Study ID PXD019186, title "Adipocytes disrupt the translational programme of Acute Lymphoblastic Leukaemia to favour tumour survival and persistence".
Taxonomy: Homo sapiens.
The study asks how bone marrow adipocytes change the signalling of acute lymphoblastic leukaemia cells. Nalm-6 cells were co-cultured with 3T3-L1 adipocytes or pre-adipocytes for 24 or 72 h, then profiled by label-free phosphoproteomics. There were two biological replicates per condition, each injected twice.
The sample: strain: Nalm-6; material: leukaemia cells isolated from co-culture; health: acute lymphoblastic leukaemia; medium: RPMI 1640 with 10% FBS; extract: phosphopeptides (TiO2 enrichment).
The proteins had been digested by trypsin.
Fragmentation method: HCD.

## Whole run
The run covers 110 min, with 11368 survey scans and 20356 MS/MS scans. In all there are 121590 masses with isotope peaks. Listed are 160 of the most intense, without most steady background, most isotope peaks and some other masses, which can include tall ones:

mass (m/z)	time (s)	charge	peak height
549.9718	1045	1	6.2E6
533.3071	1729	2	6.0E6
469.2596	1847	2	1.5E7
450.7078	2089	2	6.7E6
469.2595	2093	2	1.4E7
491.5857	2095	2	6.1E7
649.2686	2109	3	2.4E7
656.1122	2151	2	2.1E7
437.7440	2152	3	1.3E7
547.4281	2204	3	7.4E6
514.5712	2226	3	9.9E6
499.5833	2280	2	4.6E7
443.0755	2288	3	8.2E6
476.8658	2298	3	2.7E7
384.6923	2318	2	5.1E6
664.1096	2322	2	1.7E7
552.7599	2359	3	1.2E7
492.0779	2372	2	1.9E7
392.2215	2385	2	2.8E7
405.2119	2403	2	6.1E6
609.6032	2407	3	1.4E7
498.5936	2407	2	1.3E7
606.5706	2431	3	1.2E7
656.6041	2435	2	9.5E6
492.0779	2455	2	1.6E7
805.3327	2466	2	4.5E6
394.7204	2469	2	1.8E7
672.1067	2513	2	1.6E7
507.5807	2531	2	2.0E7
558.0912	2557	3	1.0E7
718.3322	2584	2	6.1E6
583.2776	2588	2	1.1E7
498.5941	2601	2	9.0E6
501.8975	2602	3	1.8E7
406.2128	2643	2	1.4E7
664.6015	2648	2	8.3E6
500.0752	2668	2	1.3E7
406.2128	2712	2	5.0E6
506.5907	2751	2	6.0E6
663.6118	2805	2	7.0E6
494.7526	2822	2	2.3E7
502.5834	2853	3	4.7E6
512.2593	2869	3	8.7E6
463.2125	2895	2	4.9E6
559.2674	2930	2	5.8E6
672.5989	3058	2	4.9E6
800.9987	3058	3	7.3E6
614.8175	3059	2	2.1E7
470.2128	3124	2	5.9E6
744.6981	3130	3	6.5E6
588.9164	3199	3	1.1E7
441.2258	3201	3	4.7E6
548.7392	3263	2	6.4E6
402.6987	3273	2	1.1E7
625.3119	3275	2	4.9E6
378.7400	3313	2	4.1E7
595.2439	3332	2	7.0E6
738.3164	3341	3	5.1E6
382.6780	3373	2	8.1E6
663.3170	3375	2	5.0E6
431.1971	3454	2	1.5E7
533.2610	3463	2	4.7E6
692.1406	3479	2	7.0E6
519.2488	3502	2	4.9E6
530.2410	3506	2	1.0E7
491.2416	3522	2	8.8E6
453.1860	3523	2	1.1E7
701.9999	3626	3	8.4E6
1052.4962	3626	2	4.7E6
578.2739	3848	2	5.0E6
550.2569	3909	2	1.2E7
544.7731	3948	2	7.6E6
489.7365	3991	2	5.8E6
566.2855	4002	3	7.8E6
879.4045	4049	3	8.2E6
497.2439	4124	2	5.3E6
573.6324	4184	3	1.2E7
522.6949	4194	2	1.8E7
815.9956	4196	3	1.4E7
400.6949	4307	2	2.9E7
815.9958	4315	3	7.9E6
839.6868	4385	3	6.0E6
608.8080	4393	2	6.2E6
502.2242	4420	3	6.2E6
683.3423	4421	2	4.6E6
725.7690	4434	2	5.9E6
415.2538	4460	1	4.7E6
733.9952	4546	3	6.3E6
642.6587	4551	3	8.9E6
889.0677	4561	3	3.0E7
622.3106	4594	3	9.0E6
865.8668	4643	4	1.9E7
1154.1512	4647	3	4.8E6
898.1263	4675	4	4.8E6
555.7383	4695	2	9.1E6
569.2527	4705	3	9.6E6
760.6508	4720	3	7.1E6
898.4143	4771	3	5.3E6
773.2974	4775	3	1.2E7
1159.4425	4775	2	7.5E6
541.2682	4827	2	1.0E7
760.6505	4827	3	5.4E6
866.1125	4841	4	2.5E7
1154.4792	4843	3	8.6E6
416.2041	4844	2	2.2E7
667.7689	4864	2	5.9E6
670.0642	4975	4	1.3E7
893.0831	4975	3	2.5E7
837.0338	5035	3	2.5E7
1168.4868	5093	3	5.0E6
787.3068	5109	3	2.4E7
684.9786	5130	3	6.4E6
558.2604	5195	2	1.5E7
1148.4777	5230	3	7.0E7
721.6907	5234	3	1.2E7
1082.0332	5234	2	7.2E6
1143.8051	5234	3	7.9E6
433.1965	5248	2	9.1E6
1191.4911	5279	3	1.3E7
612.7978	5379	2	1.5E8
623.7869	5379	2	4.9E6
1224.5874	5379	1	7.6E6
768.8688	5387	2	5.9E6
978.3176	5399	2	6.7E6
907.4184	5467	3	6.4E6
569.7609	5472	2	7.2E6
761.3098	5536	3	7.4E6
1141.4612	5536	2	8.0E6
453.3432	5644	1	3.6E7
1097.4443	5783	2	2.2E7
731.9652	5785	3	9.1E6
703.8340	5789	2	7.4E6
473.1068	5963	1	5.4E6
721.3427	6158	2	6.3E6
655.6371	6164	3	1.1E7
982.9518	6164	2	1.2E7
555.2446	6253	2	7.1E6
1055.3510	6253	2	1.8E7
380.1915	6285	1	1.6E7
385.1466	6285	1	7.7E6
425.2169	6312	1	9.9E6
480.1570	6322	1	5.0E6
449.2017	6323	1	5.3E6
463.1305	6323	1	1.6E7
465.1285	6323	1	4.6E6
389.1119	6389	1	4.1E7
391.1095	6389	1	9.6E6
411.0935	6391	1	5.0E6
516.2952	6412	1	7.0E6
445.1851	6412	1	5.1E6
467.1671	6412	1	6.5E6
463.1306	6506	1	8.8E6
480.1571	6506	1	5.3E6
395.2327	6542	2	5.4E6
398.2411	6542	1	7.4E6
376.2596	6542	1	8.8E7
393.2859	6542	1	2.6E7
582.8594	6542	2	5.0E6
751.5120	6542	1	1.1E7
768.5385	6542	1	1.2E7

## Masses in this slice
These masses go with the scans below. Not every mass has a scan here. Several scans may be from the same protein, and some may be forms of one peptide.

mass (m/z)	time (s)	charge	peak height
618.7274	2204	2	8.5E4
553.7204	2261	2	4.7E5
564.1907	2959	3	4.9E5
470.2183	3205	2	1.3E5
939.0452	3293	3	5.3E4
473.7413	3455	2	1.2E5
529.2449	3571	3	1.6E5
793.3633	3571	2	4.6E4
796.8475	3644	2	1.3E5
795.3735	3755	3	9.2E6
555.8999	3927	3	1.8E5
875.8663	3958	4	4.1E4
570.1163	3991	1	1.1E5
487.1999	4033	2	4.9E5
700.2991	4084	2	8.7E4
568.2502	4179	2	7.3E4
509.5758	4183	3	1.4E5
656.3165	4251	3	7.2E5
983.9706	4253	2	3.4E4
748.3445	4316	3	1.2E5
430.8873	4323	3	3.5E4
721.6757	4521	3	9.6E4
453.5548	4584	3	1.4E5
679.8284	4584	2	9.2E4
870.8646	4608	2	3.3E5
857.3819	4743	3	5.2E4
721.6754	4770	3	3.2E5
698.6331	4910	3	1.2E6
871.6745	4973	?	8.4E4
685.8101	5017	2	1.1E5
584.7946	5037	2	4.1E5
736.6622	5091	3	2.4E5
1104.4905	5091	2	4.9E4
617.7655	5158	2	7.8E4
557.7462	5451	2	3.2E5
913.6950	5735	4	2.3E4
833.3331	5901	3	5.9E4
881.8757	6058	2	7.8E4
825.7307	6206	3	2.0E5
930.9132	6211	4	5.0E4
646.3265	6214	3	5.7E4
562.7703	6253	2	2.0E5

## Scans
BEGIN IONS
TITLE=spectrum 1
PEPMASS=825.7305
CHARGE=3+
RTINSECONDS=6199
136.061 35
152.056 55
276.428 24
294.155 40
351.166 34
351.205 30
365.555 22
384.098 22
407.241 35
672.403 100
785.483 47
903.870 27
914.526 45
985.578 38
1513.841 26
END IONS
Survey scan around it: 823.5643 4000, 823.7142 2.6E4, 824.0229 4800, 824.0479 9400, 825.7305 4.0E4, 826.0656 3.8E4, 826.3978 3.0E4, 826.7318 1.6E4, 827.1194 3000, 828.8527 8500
Sequences that fit:
  VHGLPTTS[+79.9663]PSGMNMAELAQQVVK (confidence 60%)
  VHGLPTTSPS[+79.9663]GMNMAELAQQVVK (confidence 10%)
  VHGLPTT[+79.9663]SPSGMNMAELAQQVVK (confidence 10%)
  VHGLPT[+79.9663]TSPSGMNMAELAQQVVK (confidence 5%)
Too few site-determining ions to place the modification firmly.
Matched peaks, taking the likeliest candidate: [(672.403, "y6+"), (785.483, "y7+"), (914.526, "y8+"), (985.578, "y9+"), (294.155, "b3+"), (407.241, "b4+")]

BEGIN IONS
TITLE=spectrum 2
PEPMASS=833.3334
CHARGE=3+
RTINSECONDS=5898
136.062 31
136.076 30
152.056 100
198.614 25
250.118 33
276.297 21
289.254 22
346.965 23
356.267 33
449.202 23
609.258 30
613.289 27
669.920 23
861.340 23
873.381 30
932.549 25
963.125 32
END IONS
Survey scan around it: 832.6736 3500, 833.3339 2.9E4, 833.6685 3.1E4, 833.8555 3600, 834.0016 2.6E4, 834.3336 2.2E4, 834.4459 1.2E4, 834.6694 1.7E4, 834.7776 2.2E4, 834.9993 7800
Sequences that fit:
  YSPTSPTYS[+79.9663]PT[+79.9663]SPVYTPTS[+79.9663]PK (confidence 15%)
  YSPTSPTYS[+79.9663]PTS[+79.9663]PVYTPT[+79.9663]SPK (confidence 10%)
  YSPTS[+79.9663]PTYS[+79.9663]PTSPVYTPT[+79.9663]SPK (confidence 5%)
Too few site-determining ions to place the modification firmly.
Matched peaks, taking the likeliest candidate: [(609.258, "y5+"), (873.381, "y7+"), (449.202, "b4+"), (136.076, "imm Y")]

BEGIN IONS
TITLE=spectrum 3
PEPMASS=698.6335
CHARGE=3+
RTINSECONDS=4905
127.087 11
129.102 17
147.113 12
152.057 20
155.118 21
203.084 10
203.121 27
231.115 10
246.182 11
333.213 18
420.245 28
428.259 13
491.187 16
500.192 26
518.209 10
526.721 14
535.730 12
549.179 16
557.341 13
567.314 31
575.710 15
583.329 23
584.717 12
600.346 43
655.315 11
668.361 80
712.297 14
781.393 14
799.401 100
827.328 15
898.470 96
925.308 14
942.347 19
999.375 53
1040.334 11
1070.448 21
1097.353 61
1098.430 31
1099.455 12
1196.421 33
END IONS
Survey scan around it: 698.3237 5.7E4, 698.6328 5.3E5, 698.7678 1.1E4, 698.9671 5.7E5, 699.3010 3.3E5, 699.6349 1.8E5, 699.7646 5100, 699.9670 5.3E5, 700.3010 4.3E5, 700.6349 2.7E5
Sequences that fit:
  AGDRNS[+79.9663]EDDGVVMTFSSVK (confidence 99%)
Matched peaks: [(147.113, "y1+"), (246.182, "y2+"), (333.213, "y3+"), (420.245, "y4+"), (567.314, "y5+"), (668.361, "y6+"), (799.401, "y7+"), (898.470, "y8+"), (925.308, "b8+"), (1040.334, "b9+"), (1097.353, "b10+"), (549.179, "b10++"), (1196.421, "b11+"), (129.102, "y1-H2O+"), (781.393, "y7-H2O+"), (712.297, "b7-H3PO4+"), (827.328, "b8-H3PO4+"), (942.347, "b9-H3PO4+"), (999.375, "b10-H3PO4+"), (500.192, "b10-H3PO4++"), (203.121, "int VM-CO"), (231.115, "int VM")]

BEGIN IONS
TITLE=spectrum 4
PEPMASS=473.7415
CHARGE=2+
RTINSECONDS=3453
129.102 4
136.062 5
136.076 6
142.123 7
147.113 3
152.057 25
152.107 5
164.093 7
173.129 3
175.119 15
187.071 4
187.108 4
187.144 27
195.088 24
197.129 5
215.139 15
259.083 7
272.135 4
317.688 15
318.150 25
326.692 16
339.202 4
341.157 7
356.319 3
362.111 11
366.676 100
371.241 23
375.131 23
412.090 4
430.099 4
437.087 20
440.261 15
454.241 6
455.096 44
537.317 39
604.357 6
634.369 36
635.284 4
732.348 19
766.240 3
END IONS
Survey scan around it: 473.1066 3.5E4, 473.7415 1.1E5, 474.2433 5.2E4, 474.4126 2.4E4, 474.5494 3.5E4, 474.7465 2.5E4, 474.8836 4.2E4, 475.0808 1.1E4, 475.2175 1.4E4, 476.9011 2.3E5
Sequences that fit:
  LTPPS[+79.9663]PVR (confidence 99%)
Matched peaks: [(175.119, "y1+"), (371.241, "y3+"), (318.150, "y5++"), (732.348, "y6+"), (366.676, "y6++"), (215.139, "b2+"), (440.261, "y4-H3PO4+"), (537.317, "y5-H3PO4+"), (634.369, "y6-H3PO4+"), (317.688, "y6-H3PO4++"), (197.129, "b2-H2O+"), (187.144, "a2+"), (362.111, "int PPS[+79.9663]")]

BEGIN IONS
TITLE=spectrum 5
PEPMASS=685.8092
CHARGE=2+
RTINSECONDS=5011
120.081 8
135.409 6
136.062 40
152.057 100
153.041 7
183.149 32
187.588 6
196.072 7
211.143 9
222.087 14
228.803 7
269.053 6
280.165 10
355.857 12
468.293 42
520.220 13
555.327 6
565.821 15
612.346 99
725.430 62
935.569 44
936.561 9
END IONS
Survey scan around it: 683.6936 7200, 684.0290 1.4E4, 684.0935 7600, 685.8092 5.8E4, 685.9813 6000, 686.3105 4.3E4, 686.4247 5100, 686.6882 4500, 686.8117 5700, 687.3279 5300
Sequences that fit:
  S[+79.9663]TS[+79.9663]PIIGSPPVR (confidence 70%)
  ST[+79.9663]S[+79.9663]PIIGSPPVR (confidence 20%)
Too few site-determining ions to place the modification firmly.
Matched peaks, taking the likeliest candidate: [(468.293, "y4+"), (555.327, "y5+"), (612.346, "y6+"), (725.430, "y7+"), (935.569, "y9+"), (269.053, "b2+"), (183.149, "int PI-CO"), (211.143, "int PI")]

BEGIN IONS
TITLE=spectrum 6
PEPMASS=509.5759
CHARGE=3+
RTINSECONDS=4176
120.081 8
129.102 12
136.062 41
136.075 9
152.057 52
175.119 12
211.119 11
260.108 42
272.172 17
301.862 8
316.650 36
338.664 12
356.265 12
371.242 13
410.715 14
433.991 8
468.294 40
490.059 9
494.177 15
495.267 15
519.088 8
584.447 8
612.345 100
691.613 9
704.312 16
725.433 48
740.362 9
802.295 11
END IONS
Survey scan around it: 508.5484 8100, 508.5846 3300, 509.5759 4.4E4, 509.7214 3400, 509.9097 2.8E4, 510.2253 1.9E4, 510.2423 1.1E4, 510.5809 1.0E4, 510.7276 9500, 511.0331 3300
Sequences that fit:
  RS[+79.9663]TS[+79.9663]PIIGSPPVR (confidence 55%)
  RST[+79.9663]S[+79.9663]PIIGSPPVR (confidence 35%)
  RS[+79.9663]T[+79.9663]SPIIGSPPVR (confidence 10%)
Too few site-determining ions to place the modification firmly.
Matched peaks, taking the likeliest candidate: [(175.119, "y1+"), (371.242, "y3+"), (468.294, "y4+"), (612.345, "y6+"), (725.433, "y7+"), (802.295, "b6+"), (494.177, "b4-H3PO4+"), (704.312, "b6-H3PO4+")]

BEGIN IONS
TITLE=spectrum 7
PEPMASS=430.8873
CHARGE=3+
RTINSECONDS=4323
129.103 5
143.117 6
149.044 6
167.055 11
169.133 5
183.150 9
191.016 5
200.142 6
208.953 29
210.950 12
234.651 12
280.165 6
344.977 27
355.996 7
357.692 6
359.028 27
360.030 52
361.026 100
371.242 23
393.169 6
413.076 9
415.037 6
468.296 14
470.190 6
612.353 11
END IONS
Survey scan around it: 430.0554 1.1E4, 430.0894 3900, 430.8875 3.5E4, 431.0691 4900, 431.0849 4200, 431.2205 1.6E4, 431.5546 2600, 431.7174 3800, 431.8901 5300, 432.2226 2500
Sequences that fit:
  STS[+79.9663]PIIGSPPVR (confidence 50%)
  STSPIIGS[+79.9663]PPVR (confidence 15%)
  S[+79.9663]TSPIIGSPPVR (confidence 10%)
  ST[+79.9663]SPIIGSPPVR (confidence 10%)
Too few site-determining ions to place the modification firmly.
Matched peaks, taking the likeliest candidate: [(371.242, "y3+"), (468.296, "y4+"), (234.651, "y4++"), (612.353, "y6+")]

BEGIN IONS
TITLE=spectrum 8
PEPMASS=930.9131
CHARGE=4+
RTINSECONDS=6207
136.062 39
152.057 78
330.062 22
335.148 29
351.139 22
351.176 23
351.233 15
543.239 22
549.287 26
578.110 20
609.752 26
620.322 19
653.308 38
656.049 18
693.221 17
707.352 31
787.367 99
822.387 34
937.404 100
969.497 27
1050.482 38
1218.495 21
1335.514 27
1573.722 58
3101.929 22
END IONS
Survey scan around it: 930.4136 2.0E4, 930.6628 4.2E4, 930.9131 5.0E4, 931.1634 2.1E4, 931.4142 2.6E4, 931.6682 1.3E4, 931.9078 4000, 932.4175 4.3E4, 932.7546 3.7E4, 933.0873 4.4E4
Sequences that fit: unassigned

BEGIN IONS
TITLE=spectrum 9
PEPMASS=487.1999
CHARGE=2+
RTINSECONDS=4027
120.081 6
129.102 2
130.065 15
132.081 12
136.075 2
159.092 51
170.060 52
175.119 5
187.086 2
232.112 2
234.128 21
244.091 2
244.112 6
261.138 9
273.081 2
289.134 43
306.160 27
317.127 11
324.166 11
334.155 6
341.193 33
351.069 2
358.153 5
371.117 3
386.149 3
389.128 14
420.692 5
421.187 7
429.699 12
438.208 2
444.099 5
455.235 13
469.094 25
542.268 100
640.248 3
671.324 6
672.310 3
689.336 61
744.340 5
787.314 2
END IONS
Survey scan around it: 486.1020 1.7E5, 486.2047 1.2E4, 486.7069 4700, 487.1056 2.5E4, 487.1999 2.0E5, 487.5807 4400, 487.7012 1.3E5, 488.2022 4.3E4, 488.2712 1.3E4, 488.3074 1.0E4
Sequences that fit:
  WFSNPS[+79.9663]R (confidence 99%)
Matched peaks: [(175.119, "y1+"), (640.248, "y5+"), (787.314, "y6+"), (334.155, "b2+"), (421.187, "b3+"), (341.193, "y3-H3PO4+"), (455.235, "y4-H3PO4+"), (542.268, "y5-H3PO4+"), (689.336, "y6-H3PO4+"), (306.160, "a2+"), (438.208, "parent-H3PO4++"), (120.081, "imm F"), (159.092, "imm W")]

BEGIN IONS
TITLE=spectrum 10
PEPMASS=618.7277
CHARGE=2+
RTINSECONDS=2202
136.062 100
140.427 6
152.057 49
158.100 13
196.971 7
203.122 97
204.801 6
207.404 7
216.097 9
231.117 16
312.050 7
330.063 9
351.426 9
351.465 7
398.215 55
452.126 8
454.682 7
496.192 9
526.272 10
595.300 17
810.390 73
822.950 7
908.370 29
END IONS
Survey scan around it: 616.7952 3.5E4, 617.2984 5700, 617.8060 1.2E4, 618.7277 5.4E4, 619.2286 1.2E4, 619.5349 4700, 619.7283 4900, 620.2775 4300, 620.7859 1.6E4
Sequences that fit:
  MVS[+79.9663]QSQPGS[+79.9663]R (confidence 75%)
  MVSQS[+79.9663]QPGS[+79.9663]R (confidence 15%)
Too few site-determining ions to place the modification firmly.
Matched peaks, taking the likeliest candidate: [(496.192, "y4+"), (231.117, "b2+"), (398.215, "y4-H3PO4+"), (526.272, "y5-H3PO4+"), (908.370, "y8-H3PO4+"), (454.682, "y8-H3PO4++"), (203.122, "a2+")]

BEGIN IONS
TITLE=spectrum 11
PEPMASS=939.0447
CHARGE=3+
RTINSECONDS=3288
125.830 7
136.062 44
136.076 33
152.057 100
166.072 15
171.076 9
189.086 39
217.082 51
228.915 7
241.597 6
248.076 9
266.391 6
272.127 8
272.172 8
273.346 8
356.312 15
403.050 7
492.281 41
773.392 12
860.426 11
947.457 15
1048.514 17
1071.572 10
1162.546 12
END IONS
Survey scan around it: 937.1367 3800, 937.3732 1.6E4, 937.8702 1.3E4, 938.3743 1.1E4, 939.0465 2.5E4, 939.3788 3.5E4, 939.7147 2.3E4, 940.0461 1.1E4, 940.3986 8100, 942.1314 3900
Sequences that fit:
  SETS[+79.9663]TSDNTETYQENTSSSGHPTFK (confidence 20%)
  SETSTS[+79.9663]DNTETYQENTSSSGHPTFK (confidence 15%)
  SETST[+79.9663]SDNTETYQENTSSSGHPTFK (confidence 10%)
  SETSTSDNTET[+79.9663]YQENTSSSGHPTFK (confidence 10%)
Too few site-determining ions to place the modification firmly.
Matched peaks, taking the likeliest candidate: [(492.281, "y4+"), (773.392, "y7+"), (860.426, "y8+"), (947.457, "y9+"), (1048.514, "y10+"), (1162.546, "y11+"), (217.082, "b2+"), (189.086, "a2+"), (136.076, "imm Y")]

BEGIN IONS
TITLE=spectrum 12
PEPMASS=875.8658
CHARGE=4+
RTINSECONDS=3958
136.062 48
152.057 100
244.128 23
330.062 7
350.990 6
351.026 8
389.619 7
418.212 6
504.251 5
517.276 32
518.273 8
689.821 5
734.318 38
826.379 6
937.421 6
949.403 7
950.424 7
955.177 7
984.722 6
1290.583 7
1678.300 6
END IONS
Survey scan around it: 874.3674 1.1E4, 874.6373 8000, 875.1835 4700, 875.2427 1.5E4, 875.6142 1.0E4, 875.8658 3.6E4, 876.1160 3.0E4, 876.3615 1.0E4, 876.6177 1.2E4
Sequences that fit:
  LQGTSSHSADT[+79.9663]PEASLDSGEGPSGMASQGC[+57.0215]PSASR picked at isotope +1 (confidence 15%)
  LQGTSSHS[+79.9663]ADTPEASLDSGEGPSGMASQGC[+57.0215]PSASR picked at isotope +1 (confidence 10%)
  LQGTS[+79.9663]SHSADTPEASLDSGEGPSGMASQGC[+57.0215]PSASR picked at isotope +1 (confidence 10%)
  LQGTSS[+79.9663]HSADTPEASLDSGEGPSGMASQGC[+57.0215]PSASR picked at isotope +1 (confidence 10%)
Too few site-determining ions to place the modification firmly.
Matched peaks, taking the likeliest candidate: [(517.276, "y5+"), (734.318, "y7+"), (949.403, "y9+")]

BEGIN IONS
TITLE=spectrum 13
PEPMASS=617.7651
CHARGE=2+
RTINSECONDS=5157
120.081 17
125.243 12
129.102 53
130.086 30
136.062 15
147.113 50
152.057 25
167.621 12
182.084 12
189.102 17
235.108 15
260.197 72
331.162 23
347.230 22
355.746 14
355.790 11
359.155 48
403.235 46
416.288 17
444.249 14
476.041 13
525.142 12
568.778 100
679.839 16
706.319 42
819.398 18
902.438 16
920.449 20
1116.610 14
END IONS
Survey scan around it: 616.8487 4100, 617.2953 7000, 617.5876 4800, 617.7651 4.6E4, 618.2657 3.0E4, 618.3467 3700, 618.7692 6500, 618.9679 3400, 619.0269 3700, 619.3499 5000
Sequences that fit:
  SFT[+79.9663]LDDESLK (confidence 75%)
  S[+79.9663]FTLDDESLK (confidence 20%)
Too few site-determining ions to place the modification firmly.
Matched peaks, taking the likeliest candidate: [(147.113, "y1+"), (260.197, "y2+"), (347.230, "y3+"), (706.319, "y6+"), (235.108, "b2+"), (129.102, "y1-H2O+"), (130.086, "y1-NH3+"), (902.438, "y8-H3PO4+"), (568.778, "parent-H3PO4++"), (120.081, "imm F")]

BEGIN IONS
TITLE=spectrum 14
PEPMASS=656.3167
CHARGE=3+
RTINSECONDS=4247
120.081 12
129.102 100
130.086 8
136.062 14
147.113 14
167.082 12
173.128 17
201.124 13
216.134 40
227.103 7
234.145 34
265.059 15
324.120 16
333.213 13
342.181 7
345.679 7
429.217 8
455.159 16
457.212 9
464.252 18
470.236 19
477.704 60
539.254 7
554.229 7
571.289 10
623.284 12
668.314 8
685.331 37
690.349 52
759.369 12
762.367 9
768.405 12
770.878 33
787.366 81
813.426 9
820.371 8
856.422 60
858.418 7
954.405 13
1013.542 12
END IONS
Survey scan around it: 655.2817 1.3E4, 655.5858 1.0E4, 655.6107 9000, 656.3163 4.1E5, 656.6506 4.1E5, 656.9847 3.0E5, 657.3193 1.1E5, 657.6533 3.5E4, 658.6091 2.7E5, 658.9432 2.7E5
Sequences that fit:
  LSKPPFQTNPS[+79.9663]PEMVSK (confidence 99%)
Matched peaks: [(147.113, "y1+"), (234.145, "y2+"), (333.213, "y3+"), (464.252, "y4+"), (690.349, "y6+"), (345.679, "y6++"), (954.405, "y8+"), (477.704, "y8++"), (201.124, "b2+"), (1013.542, "b9+"), (129.102, "y1-H2O+"), (130.086, "y1-NH3+"), (216.134, "y2-H2O+"), (759.369, "y7-H3PO4+"), (856.422, "y8-H3PO4+"), (770.878, "y14-H3PO4++"), (173.128, "a2+"), (227.103, "int PE"), (265.059, "int PS[+79.9663]"), (342.181, "int PPF"), (457.212, "int PEMV"), (470.236, "int PPFQ"), (571.289, "int PPFQT"), (685.331, "int PPFQTN"), (120.081, "imm F")]

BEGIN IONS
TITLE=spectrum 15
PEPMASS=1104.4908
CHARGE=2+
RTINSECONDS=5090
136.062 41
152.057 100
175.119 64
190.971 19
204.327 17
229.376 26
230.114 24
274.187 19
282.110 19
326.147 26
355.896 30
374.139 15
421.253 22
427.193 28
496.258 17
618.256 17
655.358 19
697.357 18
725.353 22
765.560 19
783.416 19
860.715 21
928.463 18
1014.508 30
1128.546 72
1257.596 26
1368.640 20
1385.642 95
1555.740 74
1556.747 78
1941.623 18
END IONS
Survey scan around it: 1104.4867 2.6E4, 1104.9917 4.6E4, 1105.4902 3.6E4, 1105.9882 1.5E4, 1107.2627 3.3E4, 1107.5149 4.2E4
Sequences that fit:
  TQS[+79.9663]QQGLQENSSGQSFFVR (confidence 95%)
Matched peaks: [(175.119, "y1+"), (274.187, "y2+"), (421.253, "y3+"), (655.358, "y5+"), (783.416, "y6+"), (1014.508, "y9+"), (1128.546, "y10+"), (1257.596, "y11+"), (1385.642, "y12+"), (1555.740, "y14+"), (230.114, "b2+"), (427.193, "b4-H3PO4+"), (725.353, "b7-H3PO4+"), (1556.747, "y14+ iso1")]

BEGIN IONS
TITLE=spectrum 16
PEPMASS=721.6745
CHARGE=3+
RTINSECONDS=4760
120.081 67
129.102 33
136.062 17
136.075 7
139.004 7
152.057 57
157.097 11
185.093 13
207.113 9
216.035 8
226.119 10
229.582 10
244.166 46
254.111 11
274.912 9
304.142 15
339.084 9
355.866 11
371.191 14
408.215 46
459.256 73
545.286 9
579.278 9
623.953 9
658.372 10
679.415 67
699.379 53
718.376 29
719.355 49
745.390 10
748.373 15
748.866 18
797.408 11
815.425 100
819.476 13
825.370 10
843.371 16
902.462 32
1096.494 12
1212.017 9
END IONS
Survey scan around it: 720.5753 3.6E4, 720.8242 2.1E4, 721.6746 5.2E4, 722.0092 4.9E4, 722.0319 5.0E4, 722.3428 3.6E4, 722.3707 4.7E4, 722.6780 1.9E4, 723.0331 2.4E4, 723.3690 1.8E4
Sequences that fit:
  S[+79.9663]PHQLLSPSSFSPSATPSQK (confidence 85%)
Matched peaks: [(459.256, "y4+"), (718.376, "y7+"), (815.425, "y8+"), (408.215, "y8++"), (902.462, "y9+"), (843.371, "b7+"), (129.102, "y1-H2O+"), (797.408, "y8-H2O+"), (304.142, "b3-H3PO4+"), (545.286, "b5-H3PO4+"), (658.372, "b6-H3PO4+"), (745.390, "b7-H3PO4+"), (825.370, "b7-H2O+"), (1096.494, "b10-H2O+"), (157.097, "int SP-CO"), (185.093, "int SP"), (120.081, "imm F")]

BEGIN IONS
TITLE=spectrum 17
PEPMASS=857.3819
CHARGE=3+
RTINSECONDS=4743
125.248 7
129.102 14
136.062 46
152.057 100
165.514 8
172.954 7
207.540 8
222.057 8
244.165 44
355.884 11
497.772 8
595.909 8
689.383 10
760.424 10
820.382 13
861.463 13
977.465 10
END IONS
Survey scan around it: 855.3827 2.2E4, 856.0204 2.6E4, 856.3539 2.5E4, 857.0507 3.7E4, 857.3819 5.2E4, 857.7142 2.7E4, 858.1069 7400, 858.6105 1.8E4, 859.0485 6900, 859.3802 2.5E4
Sequences that fit:
  S[+79.9663]FSKEELM[+15.9949]SSDLEETAGSTSIPK picked at isotope +1 (confidence 20%)
  SFS[+79.9663]KEELM[+15.9949]SSDLEETAGSTSIPK picked at isotope +1 (confidence 15%)
  SFSKEELM[+15.9949]SS[+79.9663]DLEETAGSTSIPK picked at isotope +1 (confidence 10%)
  SFSKEELM[+15.9949]S[+79.9663]SDLEETAGSTSIPK picked at isotope +1 (confidence 10%)
Too few site-determining ions to place the modification firmly.
Matched peaks, taking the likeliest candidate: [(244.165, "y2+"), (689.383, "y7+"), (760.424, "y8+"), (861.463, "y9+"), (129.102, "y1-H2O+")]

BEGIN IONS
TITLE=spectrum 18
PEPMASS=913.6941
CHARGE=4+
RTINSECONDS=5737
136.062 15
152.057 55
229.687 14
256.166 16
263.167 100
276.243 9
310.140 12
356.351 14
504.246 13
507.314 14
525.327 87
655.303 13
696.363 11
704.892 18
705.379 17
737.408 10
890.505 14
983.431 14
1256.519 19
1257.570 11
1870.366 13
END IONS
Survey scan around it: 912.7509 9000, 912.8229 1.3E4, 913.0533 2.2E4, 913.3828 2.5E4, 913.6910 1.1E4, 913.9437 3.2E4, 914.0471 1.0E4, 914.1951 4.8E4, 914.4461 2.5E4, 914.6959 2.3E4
Sequences that fit:
  KQDAET[+79.9663]PPPPDPPAPETLLAPPPLPST[+79.9663]PDPPRR (confidence 45%)
  KQDAET[+79.9663]PPPPDPPAPETLLAPPPLPS[+79.9663]TPDPPRR (confidence 15%)
Too few site-determining ions to place the modification firmly.
Matched peaks, taking the likeliest candidate: [(525.327, "y4+"), (263.167, "y4++"), (737.408, "y6+"), (1256.519, "b11+"), (507.314, "y4-H2O+"), (704.892, "y13-H3PO4++"), (655.303, "b6-H3PO4+"), (310.140, "int PPD"), (504.246, "int PPPPD")]

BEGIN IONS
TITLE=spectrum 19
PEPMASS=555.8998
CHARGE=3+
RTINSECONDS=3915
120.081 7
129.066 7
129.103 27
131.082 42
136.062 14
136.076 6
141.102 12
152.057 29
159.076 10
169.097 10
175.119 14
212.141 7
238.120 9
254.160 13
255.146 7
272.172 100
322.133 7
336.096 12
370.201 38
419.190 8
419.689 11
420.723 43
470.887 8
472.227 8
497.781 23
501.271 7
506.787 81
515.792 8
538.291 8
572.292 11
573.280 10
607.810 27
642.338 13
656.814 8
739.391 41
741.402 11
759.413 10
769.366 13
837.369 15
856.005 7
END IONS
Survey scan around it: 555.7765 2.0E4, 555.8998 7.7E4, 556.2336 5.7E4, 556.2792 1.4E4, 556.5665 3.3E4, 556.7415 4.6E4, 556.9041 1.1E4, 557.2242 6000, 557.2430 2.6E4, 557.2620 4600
Sequences that fit:
  SAPAS[+79.9663]PTHPGLMS[+79.9663]PR (confidence 75%)
  SAPASPT[+79.9663]HPGLMS[+79.9663]PR (confidence 10%)
  S[+79.9663]APASPTHPGLMS[+79.9663]PR (confidence 5%)
Too few site-determining ions to place the modification firmly.
Matched peaks, taking the likeliest candidate: [(175.119, "y1+"), (272.172, "y2+"), (837.369, "y7+"), (419.190, "y7++"), (159.076, "b2+"), (254.160, "y2-H2O+"), (255.146, "y2-NH3+"), (642.338, "y6-H3PO4+"), (739.391, "y7-H3PO4+"), (370.201, "y7-H3PO4++"), (238.120, "b3-H2O+"), (131.082, "a2+"), (141.102, "int AP-CO"), (169.097, "int AP"), (336.096, "int PAS[+79.9663]")]

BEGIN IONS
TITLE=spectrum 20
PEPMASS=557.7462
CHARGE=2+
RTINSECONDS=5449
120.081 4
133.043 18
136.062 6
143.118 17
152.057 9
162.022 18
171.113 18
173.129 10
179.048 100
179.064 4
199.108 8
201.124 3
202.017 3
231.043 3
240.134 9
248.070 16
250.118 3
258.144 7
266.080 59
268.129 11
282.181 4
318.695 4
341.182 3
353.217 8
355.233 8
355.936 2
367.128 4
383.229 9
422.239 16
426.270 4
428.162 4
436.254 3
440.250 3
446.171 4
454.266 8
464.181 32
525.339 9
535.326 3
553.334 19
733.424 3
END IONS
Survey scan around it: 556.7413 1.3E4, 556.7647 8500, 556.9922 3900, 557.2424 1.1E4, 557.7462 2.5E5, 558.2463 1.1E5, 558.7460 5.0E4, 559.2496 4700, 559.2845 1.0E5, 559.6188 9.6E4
Sequences that fit:
  VASIS[+79.9663]LPTSC[+57.0215] (confidence 85%)
  VAS[+79.9663]ISLPTSC[+57.0215] (confidence 15%)
Too few site-determining ions to place the modification firmly.
Matched peaks, taking the likeliest candidate: [(179.048, "y1+"), (266.080, "y2+"), (367.128, "y3+"), (464.181, "y4+"), (171.113, "b2+"), (258.144, "b3+"), (248.070, "y2-H2O+"), (446.171, "y4-H2O+"), (240.134, "b3-H2O+"), (353.217, "b4-H2O+"), (440.250, "b5-H3PO4+"), (553.334, "b6-H3PO4+"), (143.118, "a2+"), (173.129, "int SI-CO"), (199.108, "int PT"), (201.124, "int SI"), (133.043, "imm C(cam)")]

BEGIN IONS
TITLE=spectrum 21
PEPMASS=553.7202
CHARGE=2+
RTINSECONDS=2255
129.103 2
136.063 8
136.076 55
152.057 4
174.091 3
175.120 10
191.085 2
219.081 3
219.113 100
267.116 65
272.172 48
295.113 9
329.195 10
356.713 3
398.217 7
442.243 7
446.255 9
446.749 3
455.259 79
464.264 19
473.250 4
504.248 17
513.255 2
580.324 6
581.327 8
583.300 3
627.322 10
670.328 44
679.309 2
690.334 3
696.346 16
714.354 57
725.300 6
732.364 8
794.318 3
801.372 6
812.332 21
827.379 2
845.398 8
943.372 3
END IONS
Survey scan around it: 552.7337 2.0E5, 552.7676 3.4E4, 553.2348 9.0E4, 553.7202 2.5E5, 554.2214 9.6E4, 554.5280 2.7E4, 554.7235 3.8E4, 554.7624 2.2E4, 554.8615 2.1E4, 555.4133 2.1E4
Sequences that fit:
  YMSGQTS[+79.9663]PR (confidence 95%)
  YMSGQT[+79.9663]SPR (confidence 5%)
Too few site-determining ions to place the modification firmly.
Matched peaks, taking the likeliest candidate: [(175.120, "y1+"), (272.172, "y2+"), (725.300, "y6+"), (812.332, "y7+"), (943.372, "y8+"), (295.113, "b2+"), (442.243, "y4-H3PO4+"), (627.322, "y6-H3PO4+"), (714.354, "y7-H3PO4+"), (794.318, "y7-H2O+"), (845.398, "y8-H3PO4+"), (267.116, "a2+"), (191.085, "int MS-CO"), (219.081, "int MS"), (136.076, "imm Y")]

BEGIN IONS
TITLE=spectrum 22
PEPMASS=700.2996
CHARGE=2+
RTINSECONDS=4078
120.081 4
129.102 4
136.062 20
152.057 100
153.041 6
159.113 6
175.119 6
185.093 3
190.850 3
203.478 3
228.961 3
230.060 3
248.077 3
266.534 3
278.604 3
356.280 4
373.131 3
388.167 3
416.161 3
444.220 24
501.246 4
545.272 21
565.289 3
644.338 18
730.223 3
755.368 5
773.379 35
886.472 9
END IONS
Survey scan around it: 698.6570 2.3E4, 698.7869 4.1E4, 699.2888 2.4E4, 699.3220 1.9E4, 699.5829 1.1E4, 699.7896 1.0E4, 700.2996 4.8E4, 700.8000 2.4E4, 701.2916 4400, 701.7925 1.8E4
Sequences that fit:
  SVS[+79.9663]C[+57.0215]IEVTPGDR (confidence 65%)
  S[+79.9663]VSC[+57.0215]IEVTPGDR (confidence 35%)
Too few site-determining ions to place the modification firmly.
Matched peaks, taking the likeliest candidate: [(175.119, "y1+"), (444.220, "y4+"), (545.272, "y5+"), (644.338, "y6+"), (773.379, "y7+"), (886.472, "y8+"), (755.368, "y7-H2O+"), (416.161, "b4-H3PO4+"), (159.113, "a2+")]

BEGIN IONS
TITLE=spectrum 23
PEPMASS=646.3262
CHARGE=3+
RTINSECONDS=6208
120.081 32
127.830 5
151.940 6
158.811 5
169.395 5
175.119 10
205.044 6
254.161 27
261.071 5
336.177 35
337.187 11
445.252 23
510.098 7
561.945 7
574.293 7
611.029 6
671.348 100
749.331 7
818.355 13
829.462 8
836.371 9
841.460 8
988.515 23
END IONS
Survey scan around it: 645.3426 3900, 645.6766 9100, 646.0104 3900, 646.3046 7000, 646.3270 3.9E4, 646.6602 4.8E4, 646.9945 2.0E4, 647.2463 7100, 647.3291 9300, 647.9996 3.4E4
Sequences that fit:
  RPS[+79.9663]SLQSLFGLPEAAGAR (confidence 50%)
  RPSS[+79.9663]LQSLFGLPEAAGAR (confidence 45%)
Too few site-determining ions to place the modification firmly.
Matched peaks, taking the likeliest candidate: [(175.119, "y1+"), (445.252, "y5+"), (574.293, "y6+"), (671.348, "y7+"), (336.177, "y7++"), (841.460, "y9+"), (988.515, "y10+"), (561.945, "y16+++"), (254.161, "b2+"), (749.331, "b6+"), (836.371, "b7+"), (818.355, "b7-H2O+"), (120.081, "imm F")]

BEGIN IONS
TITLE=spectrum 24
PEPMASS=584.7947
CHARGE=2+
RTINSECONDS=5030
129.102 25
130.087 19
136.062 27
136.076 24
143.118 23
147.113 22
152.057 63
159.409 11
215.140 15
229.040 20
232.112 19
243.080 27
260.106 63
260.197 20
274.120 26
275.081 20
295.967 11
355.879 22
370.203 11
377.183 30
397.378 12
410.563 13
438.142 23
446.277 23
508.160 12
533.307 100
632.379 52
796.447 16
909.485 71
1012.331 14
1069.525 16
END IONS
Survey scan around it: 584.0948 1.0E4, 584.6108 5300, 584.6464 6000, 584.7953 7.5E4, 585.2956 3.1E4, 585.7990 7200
Sequences that fit:
  VC[+57.0215]NYVSWIK (confidence 99%)
Matched peaks: [(147.113, "y1+"), (260.197, "y2+"), (446.277, "y3+"), (533.307, "y4+"), (632.379, "y5+"), (909.485, "y7+"), (1069.525, "y8+"), (260.106, "b2+"), (129.102, "y1-H2O+"), (130.087, "y1-NH3+"), (232.112, "a2+"), (274.120, "int SW"), (275.081, "int C[+57.0215]N"), (377.183, "int NYV"), (438.142, "int C[+57.0215]NY"), (136.076, "imm Y")]

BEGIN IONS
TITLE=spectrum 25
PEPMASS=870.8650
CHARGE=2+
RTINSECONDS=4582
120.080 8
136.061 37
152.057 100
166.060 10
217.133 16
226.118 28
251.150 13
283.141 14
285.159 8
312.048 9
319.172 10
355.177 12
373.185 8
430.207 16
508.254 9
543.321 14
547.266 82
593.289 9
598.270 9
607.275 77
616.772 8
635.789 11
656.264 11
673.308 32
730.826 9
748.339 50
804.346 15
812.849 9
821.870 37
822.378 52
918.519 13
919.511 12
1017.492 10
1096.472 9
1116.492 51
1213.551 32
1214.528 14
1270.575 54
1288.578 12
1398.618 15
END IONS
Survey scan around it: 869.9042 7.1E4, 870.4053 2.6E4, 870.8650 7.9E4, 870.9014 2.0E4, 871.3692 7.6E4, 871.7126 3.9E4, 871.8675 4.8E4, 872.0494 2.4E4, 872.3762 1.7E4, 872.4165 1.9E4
Sequences that fit:
  FPQGPPSQMGS[+79.9663]PMGSR (confidence 99%)
Matched peaks: [(319.172, "y3+"), (547.266, "y5+"), (656.264, "y12++"), (373.185, "b3+"), (430.207, "b4+"), (673.308, "y7-H3PO4+"), (804.346, "y8-H3PO4+"), (1116.492, "y11-H3PO4+"), (1213.551, "y12-H3PO4+"), (607.275, "y12-H3PO4++"), (1270.575, "y13-H3PO4+"), (635.789, "y13-H3PO4++"), (1398.618, "y14-H3PO4+"), (748.339, "y15-H3PO4++"), (355.177, "b3-H2O+"), (822.378, "b8-NH3+"), (217.133, "a2+"), (821.870, "parent-H3PO4++"), (226.118, "int PQ"), (283.141, "int PQG"), (120.080, "imm F")]

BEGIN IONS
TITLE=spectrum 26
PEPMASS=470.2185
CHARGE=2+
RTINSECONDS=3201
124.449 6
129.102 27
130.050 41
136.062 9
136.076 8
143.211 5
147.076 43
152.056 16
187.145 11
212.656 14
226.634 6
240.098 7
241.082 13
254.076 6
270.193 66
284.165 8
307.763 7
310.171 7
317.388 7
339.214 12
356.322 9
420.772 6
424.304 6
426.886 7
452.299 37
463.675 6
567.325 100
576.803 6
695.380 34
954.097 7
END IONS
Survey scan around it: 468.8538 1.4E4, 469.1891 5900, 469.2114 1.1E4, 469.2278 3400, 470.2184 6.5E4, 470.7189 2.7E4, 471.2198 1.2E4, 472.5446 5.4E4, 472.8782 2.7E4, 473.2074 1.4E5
Sequences that fit:
  RIS[+79.9663]LDQQ (confidence 95%)
Matched peaks: [(147.076, "y1+"), (270.193, "b2+"), (130.050, "y1-NH3+"), (339.214, "b3-H3PO4+"), (452.299, "b4-H3PO4+"), (567.325, "b5-H3PO4+"), (284.165, "b5-H3PO4++"), (695.380, "b6-H3PO4+")]

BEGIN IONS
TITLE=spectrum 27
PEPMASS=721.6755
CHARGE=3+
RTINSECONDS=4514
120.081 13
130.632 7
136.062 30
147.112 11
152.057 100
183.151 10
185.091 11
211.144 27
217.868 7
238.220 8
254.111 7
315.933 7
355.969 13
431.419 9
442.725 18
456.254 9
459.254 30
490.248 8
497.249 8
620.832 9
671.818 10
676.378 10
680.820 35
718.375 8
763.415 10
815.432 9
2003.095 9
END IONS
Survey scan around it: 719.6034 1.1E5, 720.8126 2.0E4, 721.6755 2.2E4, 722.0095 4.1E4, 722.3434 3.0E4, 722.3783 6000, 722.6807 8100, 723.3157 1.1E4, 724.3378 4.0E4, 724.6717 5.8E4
The same precursor as scan 16, but 4 min earlier. A modification may sit on another residue here, which would move the fragments between the two sites. Recurring here: that scan's y4+, y7+ and y8+.
Sequences that fit:
  SPHQLLSPSSFS[+79.9663]PSATPSQK (confidence 85%)
Matched peaks: [(147.112, "y1+"), (459.254, "y4+"), (718.375, "y7+"), (815.432, "y8+"), (185.091, "b2+"), (676.378, "b6+"), (763.415, "b7+"), (442.725, "y9-H3PO4++"), (120.081, "imm F")]

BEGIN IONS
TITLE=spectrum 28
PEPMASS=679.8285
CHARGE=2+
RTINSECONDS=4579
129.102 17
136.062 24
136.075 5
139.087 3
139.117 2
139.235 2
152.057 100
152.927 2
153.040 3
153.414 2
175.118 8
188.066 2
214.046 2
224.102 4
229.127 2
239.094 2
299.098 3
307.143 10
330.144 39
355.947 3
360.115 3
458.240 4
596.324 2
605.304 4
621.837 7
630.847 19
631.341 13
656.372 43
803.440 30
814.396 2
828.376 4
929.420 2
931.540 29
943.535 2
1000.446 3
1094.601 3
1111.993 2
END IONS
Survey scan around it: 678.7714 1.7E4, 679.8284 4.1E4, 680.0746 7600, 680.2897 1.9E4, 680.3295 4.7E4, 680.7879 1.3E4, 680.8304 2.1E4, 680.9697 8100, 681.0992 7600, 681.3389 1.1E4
Sequences that fit:
  S[+79.9663]PYKFPSSPLR (confidence 99%)
Matched peaks: [(175.118, "y1+"), (656.372, "y6+"), (803.440, "y7+"), (931.540, "y8+"), (1094.601, "y9+"), (596.324, "y10++"), (330.144, "b3-H3PO4+"), (458.240, "b4-H3PO4+"), (605.304, "b5-H3PO4+"), (630.847, "parent-H3PO4++"), (136.075, "imm Y")]

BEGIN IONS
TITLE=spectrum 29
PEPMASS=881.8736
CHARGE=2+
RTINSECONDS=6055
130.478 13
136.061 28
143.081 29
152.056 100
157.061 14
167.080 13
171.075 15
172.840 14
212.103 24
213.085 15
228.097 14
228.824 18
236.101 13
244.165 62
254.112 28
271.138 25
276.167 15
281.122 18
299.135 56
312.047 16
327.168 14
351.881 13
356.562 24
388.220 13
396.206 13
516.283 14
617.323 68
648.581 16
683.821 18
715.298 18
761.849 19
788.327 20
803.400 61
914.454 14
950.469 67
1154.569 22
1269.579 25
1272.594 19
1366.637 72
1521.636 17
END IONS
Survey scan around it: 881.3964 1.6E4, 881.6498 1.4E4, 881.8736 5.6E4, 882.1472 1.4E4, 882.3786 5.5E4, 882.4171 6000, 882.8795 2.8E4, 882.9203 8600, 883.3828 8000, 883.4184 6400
Sequences that fit:
  AASS[+79.9663]PDGFFWTQGSPK (confidence 60%)
  AAS[+79.9663]SPDGFFWTQGSPK (confidence 40%)
Too few site-determining ions to place the modification firmly.
Matched peaks, taking the likeliest candidate: [(244.165, "y2+"), (388.220, "y4+"), (617.323, "y6+"), (803.400, "y7+"), (950.469, "y8+"), (1154.569, "y10+"), (1269.579, "y11+"), (1366.637, "y12+"), (683.821, "y12++"), (143.081, "b2+"), (761.849, "y14-H3PO4++"), (212.103, "b3-H2O+"), (299.135, "b4-H3PO4+"), (715.298, "b8-H3PO4+"), (213.085, "int PD")]

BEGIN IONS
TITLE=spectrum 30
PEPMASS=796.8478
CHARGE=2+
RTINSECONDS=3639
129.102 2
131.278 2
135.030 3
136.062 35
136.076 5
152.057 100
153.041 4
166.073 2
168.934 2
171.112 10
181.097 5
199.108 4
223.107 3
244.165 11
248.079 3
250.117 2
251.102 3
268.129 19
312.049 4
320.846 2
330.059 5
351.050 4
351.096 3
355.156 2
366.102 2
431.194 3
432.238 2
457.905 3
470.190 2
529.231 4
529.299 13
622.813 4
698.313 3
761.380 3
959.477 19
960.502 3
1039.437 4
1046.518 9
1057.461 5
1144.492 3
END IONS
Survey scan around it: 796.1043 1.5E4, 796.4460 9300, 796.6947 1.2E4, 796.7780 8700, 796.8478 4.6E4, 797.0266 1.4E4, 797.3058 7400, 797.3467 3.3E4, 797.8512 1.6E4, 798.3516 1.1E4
Sequences that fit:
  YSPTSPTYS[+79.9663]PTSPK (confidence 95%)
Matched peaks: [(244.165, "y2+"), (432.238, "y4+"), (529.299, "y5+"), (1057.461, "y9+"), (529.231, "y9++"), (1144.492, "y10+"), (251.102, "b2+"), (129.102, "y1-H2O+"), (761.380, "y7-H3PO4+"), (959.477, "y9-H3PO4+"), (1039.437, "y9-H2O+"), (1046.518, "y10-H3PO4+"), (622.813, "y12-H3PO4++"), (431.194, "b4-H2O+"), (223.107, "a2+"), (136.076, "imm Y")]

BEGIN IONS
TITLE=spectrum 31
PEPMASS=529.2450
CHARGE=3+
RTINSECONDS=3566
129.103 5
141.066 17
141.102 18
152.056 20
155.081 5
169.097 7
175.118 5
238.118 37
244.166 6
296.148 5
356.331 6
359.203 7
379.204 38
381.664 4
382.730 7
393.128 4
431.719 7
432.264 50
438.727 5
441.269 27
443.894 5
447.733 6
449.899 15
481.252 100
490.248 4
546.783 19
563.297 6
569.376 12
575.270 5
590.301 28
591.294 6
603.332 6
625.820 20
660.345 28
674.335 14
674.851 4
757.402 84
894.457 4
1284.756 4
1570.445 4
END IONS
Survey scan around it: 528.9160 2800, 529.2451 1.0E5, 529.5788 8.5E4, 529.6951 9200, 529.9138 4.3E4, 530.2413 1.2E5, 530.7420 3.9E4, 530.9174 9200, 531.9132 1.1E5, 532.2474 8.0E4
Sequences that fit:
  S[+79.9663]APASPTHPGLMSPR (confidence 99%)
Matched peaks: [(175.118, "y1+"), (359.203, "y3+"), (490.248, "y4+"), (603.332, "y5+"), (660.345, "y6+"), (757.402, "y7+"), (379.204, "y7++"), (894.457, "y8+"), (447.733, "y8++"), (546.783, "y10++"), (590.301, "y11++"), (625.820, "y12++"), (674.335, "y13++"), (449.899, "y13+++"), (438.727, "y8-H2O++"), (141.066, "b2-H3PO4+"), (238.118, "b3-H3PO4+"), (141.102, "int AP-CO"), (155.081, "int PG"), (169.097, "int AP")]

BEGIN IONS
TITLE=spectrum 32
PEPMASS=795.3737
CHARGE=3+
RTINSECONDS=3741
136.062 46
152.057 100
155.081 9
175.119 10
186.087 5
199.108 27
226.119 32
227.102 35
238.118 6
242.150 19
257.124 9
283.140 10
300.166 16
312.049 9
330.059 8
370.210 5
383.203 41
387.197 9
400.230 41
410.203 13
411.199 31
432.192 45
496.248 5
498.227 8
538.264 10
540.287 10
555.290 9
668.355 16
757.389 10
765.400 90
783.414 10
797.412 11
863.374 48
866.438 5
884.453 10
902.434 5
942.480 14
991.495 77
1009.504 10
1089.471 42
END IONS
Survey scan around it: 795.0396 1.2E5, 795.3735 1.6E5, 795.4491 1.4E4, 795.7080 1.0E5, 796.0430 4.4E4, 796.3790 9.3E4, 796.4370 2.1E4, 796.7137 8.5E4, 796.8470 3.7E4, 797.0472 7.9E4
Sequences that fit:
  QPGRSLASVARMSTDEC[+57.0215]SEFR (confidence 40%)
Matched peaks: [(175.119, "y1+"), (538.264, "y4+"), (226.119, "b2+"), (283.140, "b3+")]

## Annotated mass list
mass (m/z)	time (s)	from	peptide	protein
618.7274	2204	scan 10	MVS[+79.9663]QSQPGS[+79.9663]R (site uncertain)	CLASP2
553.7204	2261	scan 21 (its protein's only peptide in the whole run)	YMSGQTS[+79.9663]PR (site uncertain)	RABGEF1 (rests on one peptide)
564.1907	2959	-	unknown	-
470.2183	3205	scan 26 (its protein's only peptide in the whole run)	RIS[+79.9663]LDQQ	RCHY1 (rests on one peptide)
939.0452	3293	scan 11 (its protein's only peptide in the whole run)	SETS[+79.9663]TSDNTETYQENTSSSGHPTFK (only a guess)	RNF138, if the peptide is right (rests on one peptide)
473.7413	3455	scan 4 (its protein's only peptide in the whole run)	LTPPS[+79.9663]PVR	PPP1R35 (rests on one peptide)
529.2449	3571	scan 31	S[+79.9663]APASPTHPGLMSPR	FOXK1
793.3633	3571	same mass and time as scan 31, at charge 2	S[+79.9663]APASPTHPGLMSPR	FOXK1
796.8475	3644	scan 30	YSPTSPTYS[+79.9663]PTSPK	POLR2A
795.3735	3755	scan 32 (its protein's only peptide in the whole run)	QPGRSLASVARMSTDEC[+57.0215]SEFR (only a guess)	SPINK5, if the peptide is right (rests on one peptide)
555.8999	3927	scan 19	SAPAS[+79.9663]PTHPGLMS[+79.9663]PR (site uncertain)	FOXK1
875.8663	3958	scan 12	LQGTSSHSADT[+79.9663]PEASLDSGEGPSGMASQGC[+57.0215]PSASR picked at isotope +1 (only a guess)	DAXX, if the peptide is right
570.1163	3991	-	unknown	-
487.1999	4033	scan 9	WFSNPS[+79.9663]R	EIF4ENIF1
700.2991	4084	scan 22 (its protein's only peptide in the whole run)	SVS[+79.9663]C[+57.0215]IEVTPGDR (site uncertain)	HSH2D (rests on one peptide)
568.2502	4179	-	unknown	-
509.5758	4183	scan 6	RS[+79.9663]TS[+79.9663]PIIGSPPVR (site uncertain)	PATL1
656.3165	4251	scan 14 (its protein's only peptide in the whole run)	LSKPPFQTNPS[+79.9663]PEMVSK	ARID4B (rests on one peptide)
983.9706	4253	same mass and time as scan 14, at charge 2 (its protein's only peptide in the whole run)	LSKPPFQTNPS[+79.9663]PEMVSK	ARID4B (rests on one peptide)
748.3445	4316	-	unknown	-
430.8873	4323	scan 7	STS[+79.9663]PIIGSPPVR (site uncertain)	PATL1
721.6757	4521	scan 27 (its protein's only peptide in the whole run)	SPHQLLSPSSFS[+79.9663]PSATPSQK	POLA2 (rests on one peptide)
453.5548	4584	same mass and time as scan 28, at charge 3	S[+79.9663]PYKFPSSPLR	RB1
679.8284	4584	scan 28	S[+79.9663]PYKFPSSPLR	RB1
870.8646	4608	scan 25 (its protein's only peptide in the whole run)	FPQGPPSQMGS[+79.9663]PMGSR	PSPC1 (rests on one peptide)
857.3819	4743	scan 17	S[+79.9663]FSKEELM[+15.9949]SSDLEETAGSTSIPK picked at isotope +1 (only a guess)	NOP56, if the peptide is right
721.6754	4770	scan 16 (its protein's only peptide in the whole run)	S[+79.9663]PHQLLSPSSFSPSATPSQK	POLA2 (rests on one peptide)
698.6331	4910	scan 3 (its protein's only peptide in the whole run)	AGDRNS[+79.9663]EDDGVVMTFSSVK	AATF (rests on one peptide)
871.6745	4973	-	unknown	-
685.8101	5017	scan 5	S[+79.9663]TS[+79.9663]PIIGSPPVR (site uncertain)	PATL1
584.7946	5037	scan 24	VC[+57.0215]NYVSWIK	PRSS1 of Bos taurus, a contaminant
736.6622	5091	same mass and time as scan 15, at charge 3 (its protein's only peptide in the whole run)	TQS[+79.9663]QQGLQENSSGQSFFVR	CD22 (rests on one peptide)
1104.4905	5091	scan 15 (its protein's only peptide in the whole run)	TQS[+79.9663]QQGLQENSSGQSFFVR	CD22 (rests on one peptide)
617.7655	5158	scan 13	SFT[+79.9663]LDDESLK (site uncertain)	PROSER2
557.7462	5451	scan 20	VASIS[+79.9663]LPTSC[+57.0215] (site uncertain)	PRSS1 of Bos taurus, a contaminant
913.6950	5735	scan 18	KQDAET[+79.9663]PPPPDPPAPETLLAPPPLPST[+79.9663]PDPPRR (only a guess)	PROSER2, if the peptide is right
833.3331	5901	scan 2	YSPTSPTYS[+79.9663]PT[+79.9663]SPVYTPTS[+79.9663]PK (only a guess)	POLR2A, if the peptide is right
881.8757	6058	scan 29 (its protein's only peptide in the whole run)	AASS[+79.9663]PDGFFWTQGSPK (site uncertain)	PRAG1 (rests on one peptide)
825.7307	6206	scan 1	VHGLPTTS[+79.9663]PSGMNMAELAQQVVK (site uncertain)	TFEB
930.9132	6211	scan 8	unknown	-
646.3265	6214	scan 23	RPS[+79.9663]SLQSLFGLPEAAGAR (site uncertain)	CUX1
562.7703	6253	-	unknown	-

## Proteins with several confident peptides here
- Scans 5, 6 and 7: 2 peptides of Protein PAT1 homolog 1 (PATL1, Q86TB9). These scans cover residues 176-188 of its 770 residues.
- Scans 20 and 24: 2 peptides of Serine protease 1 (PRSS1, P00760, Bos taurus), a common contaminant. These scans cover residues 123-132 and 232-240 of its 246 residues.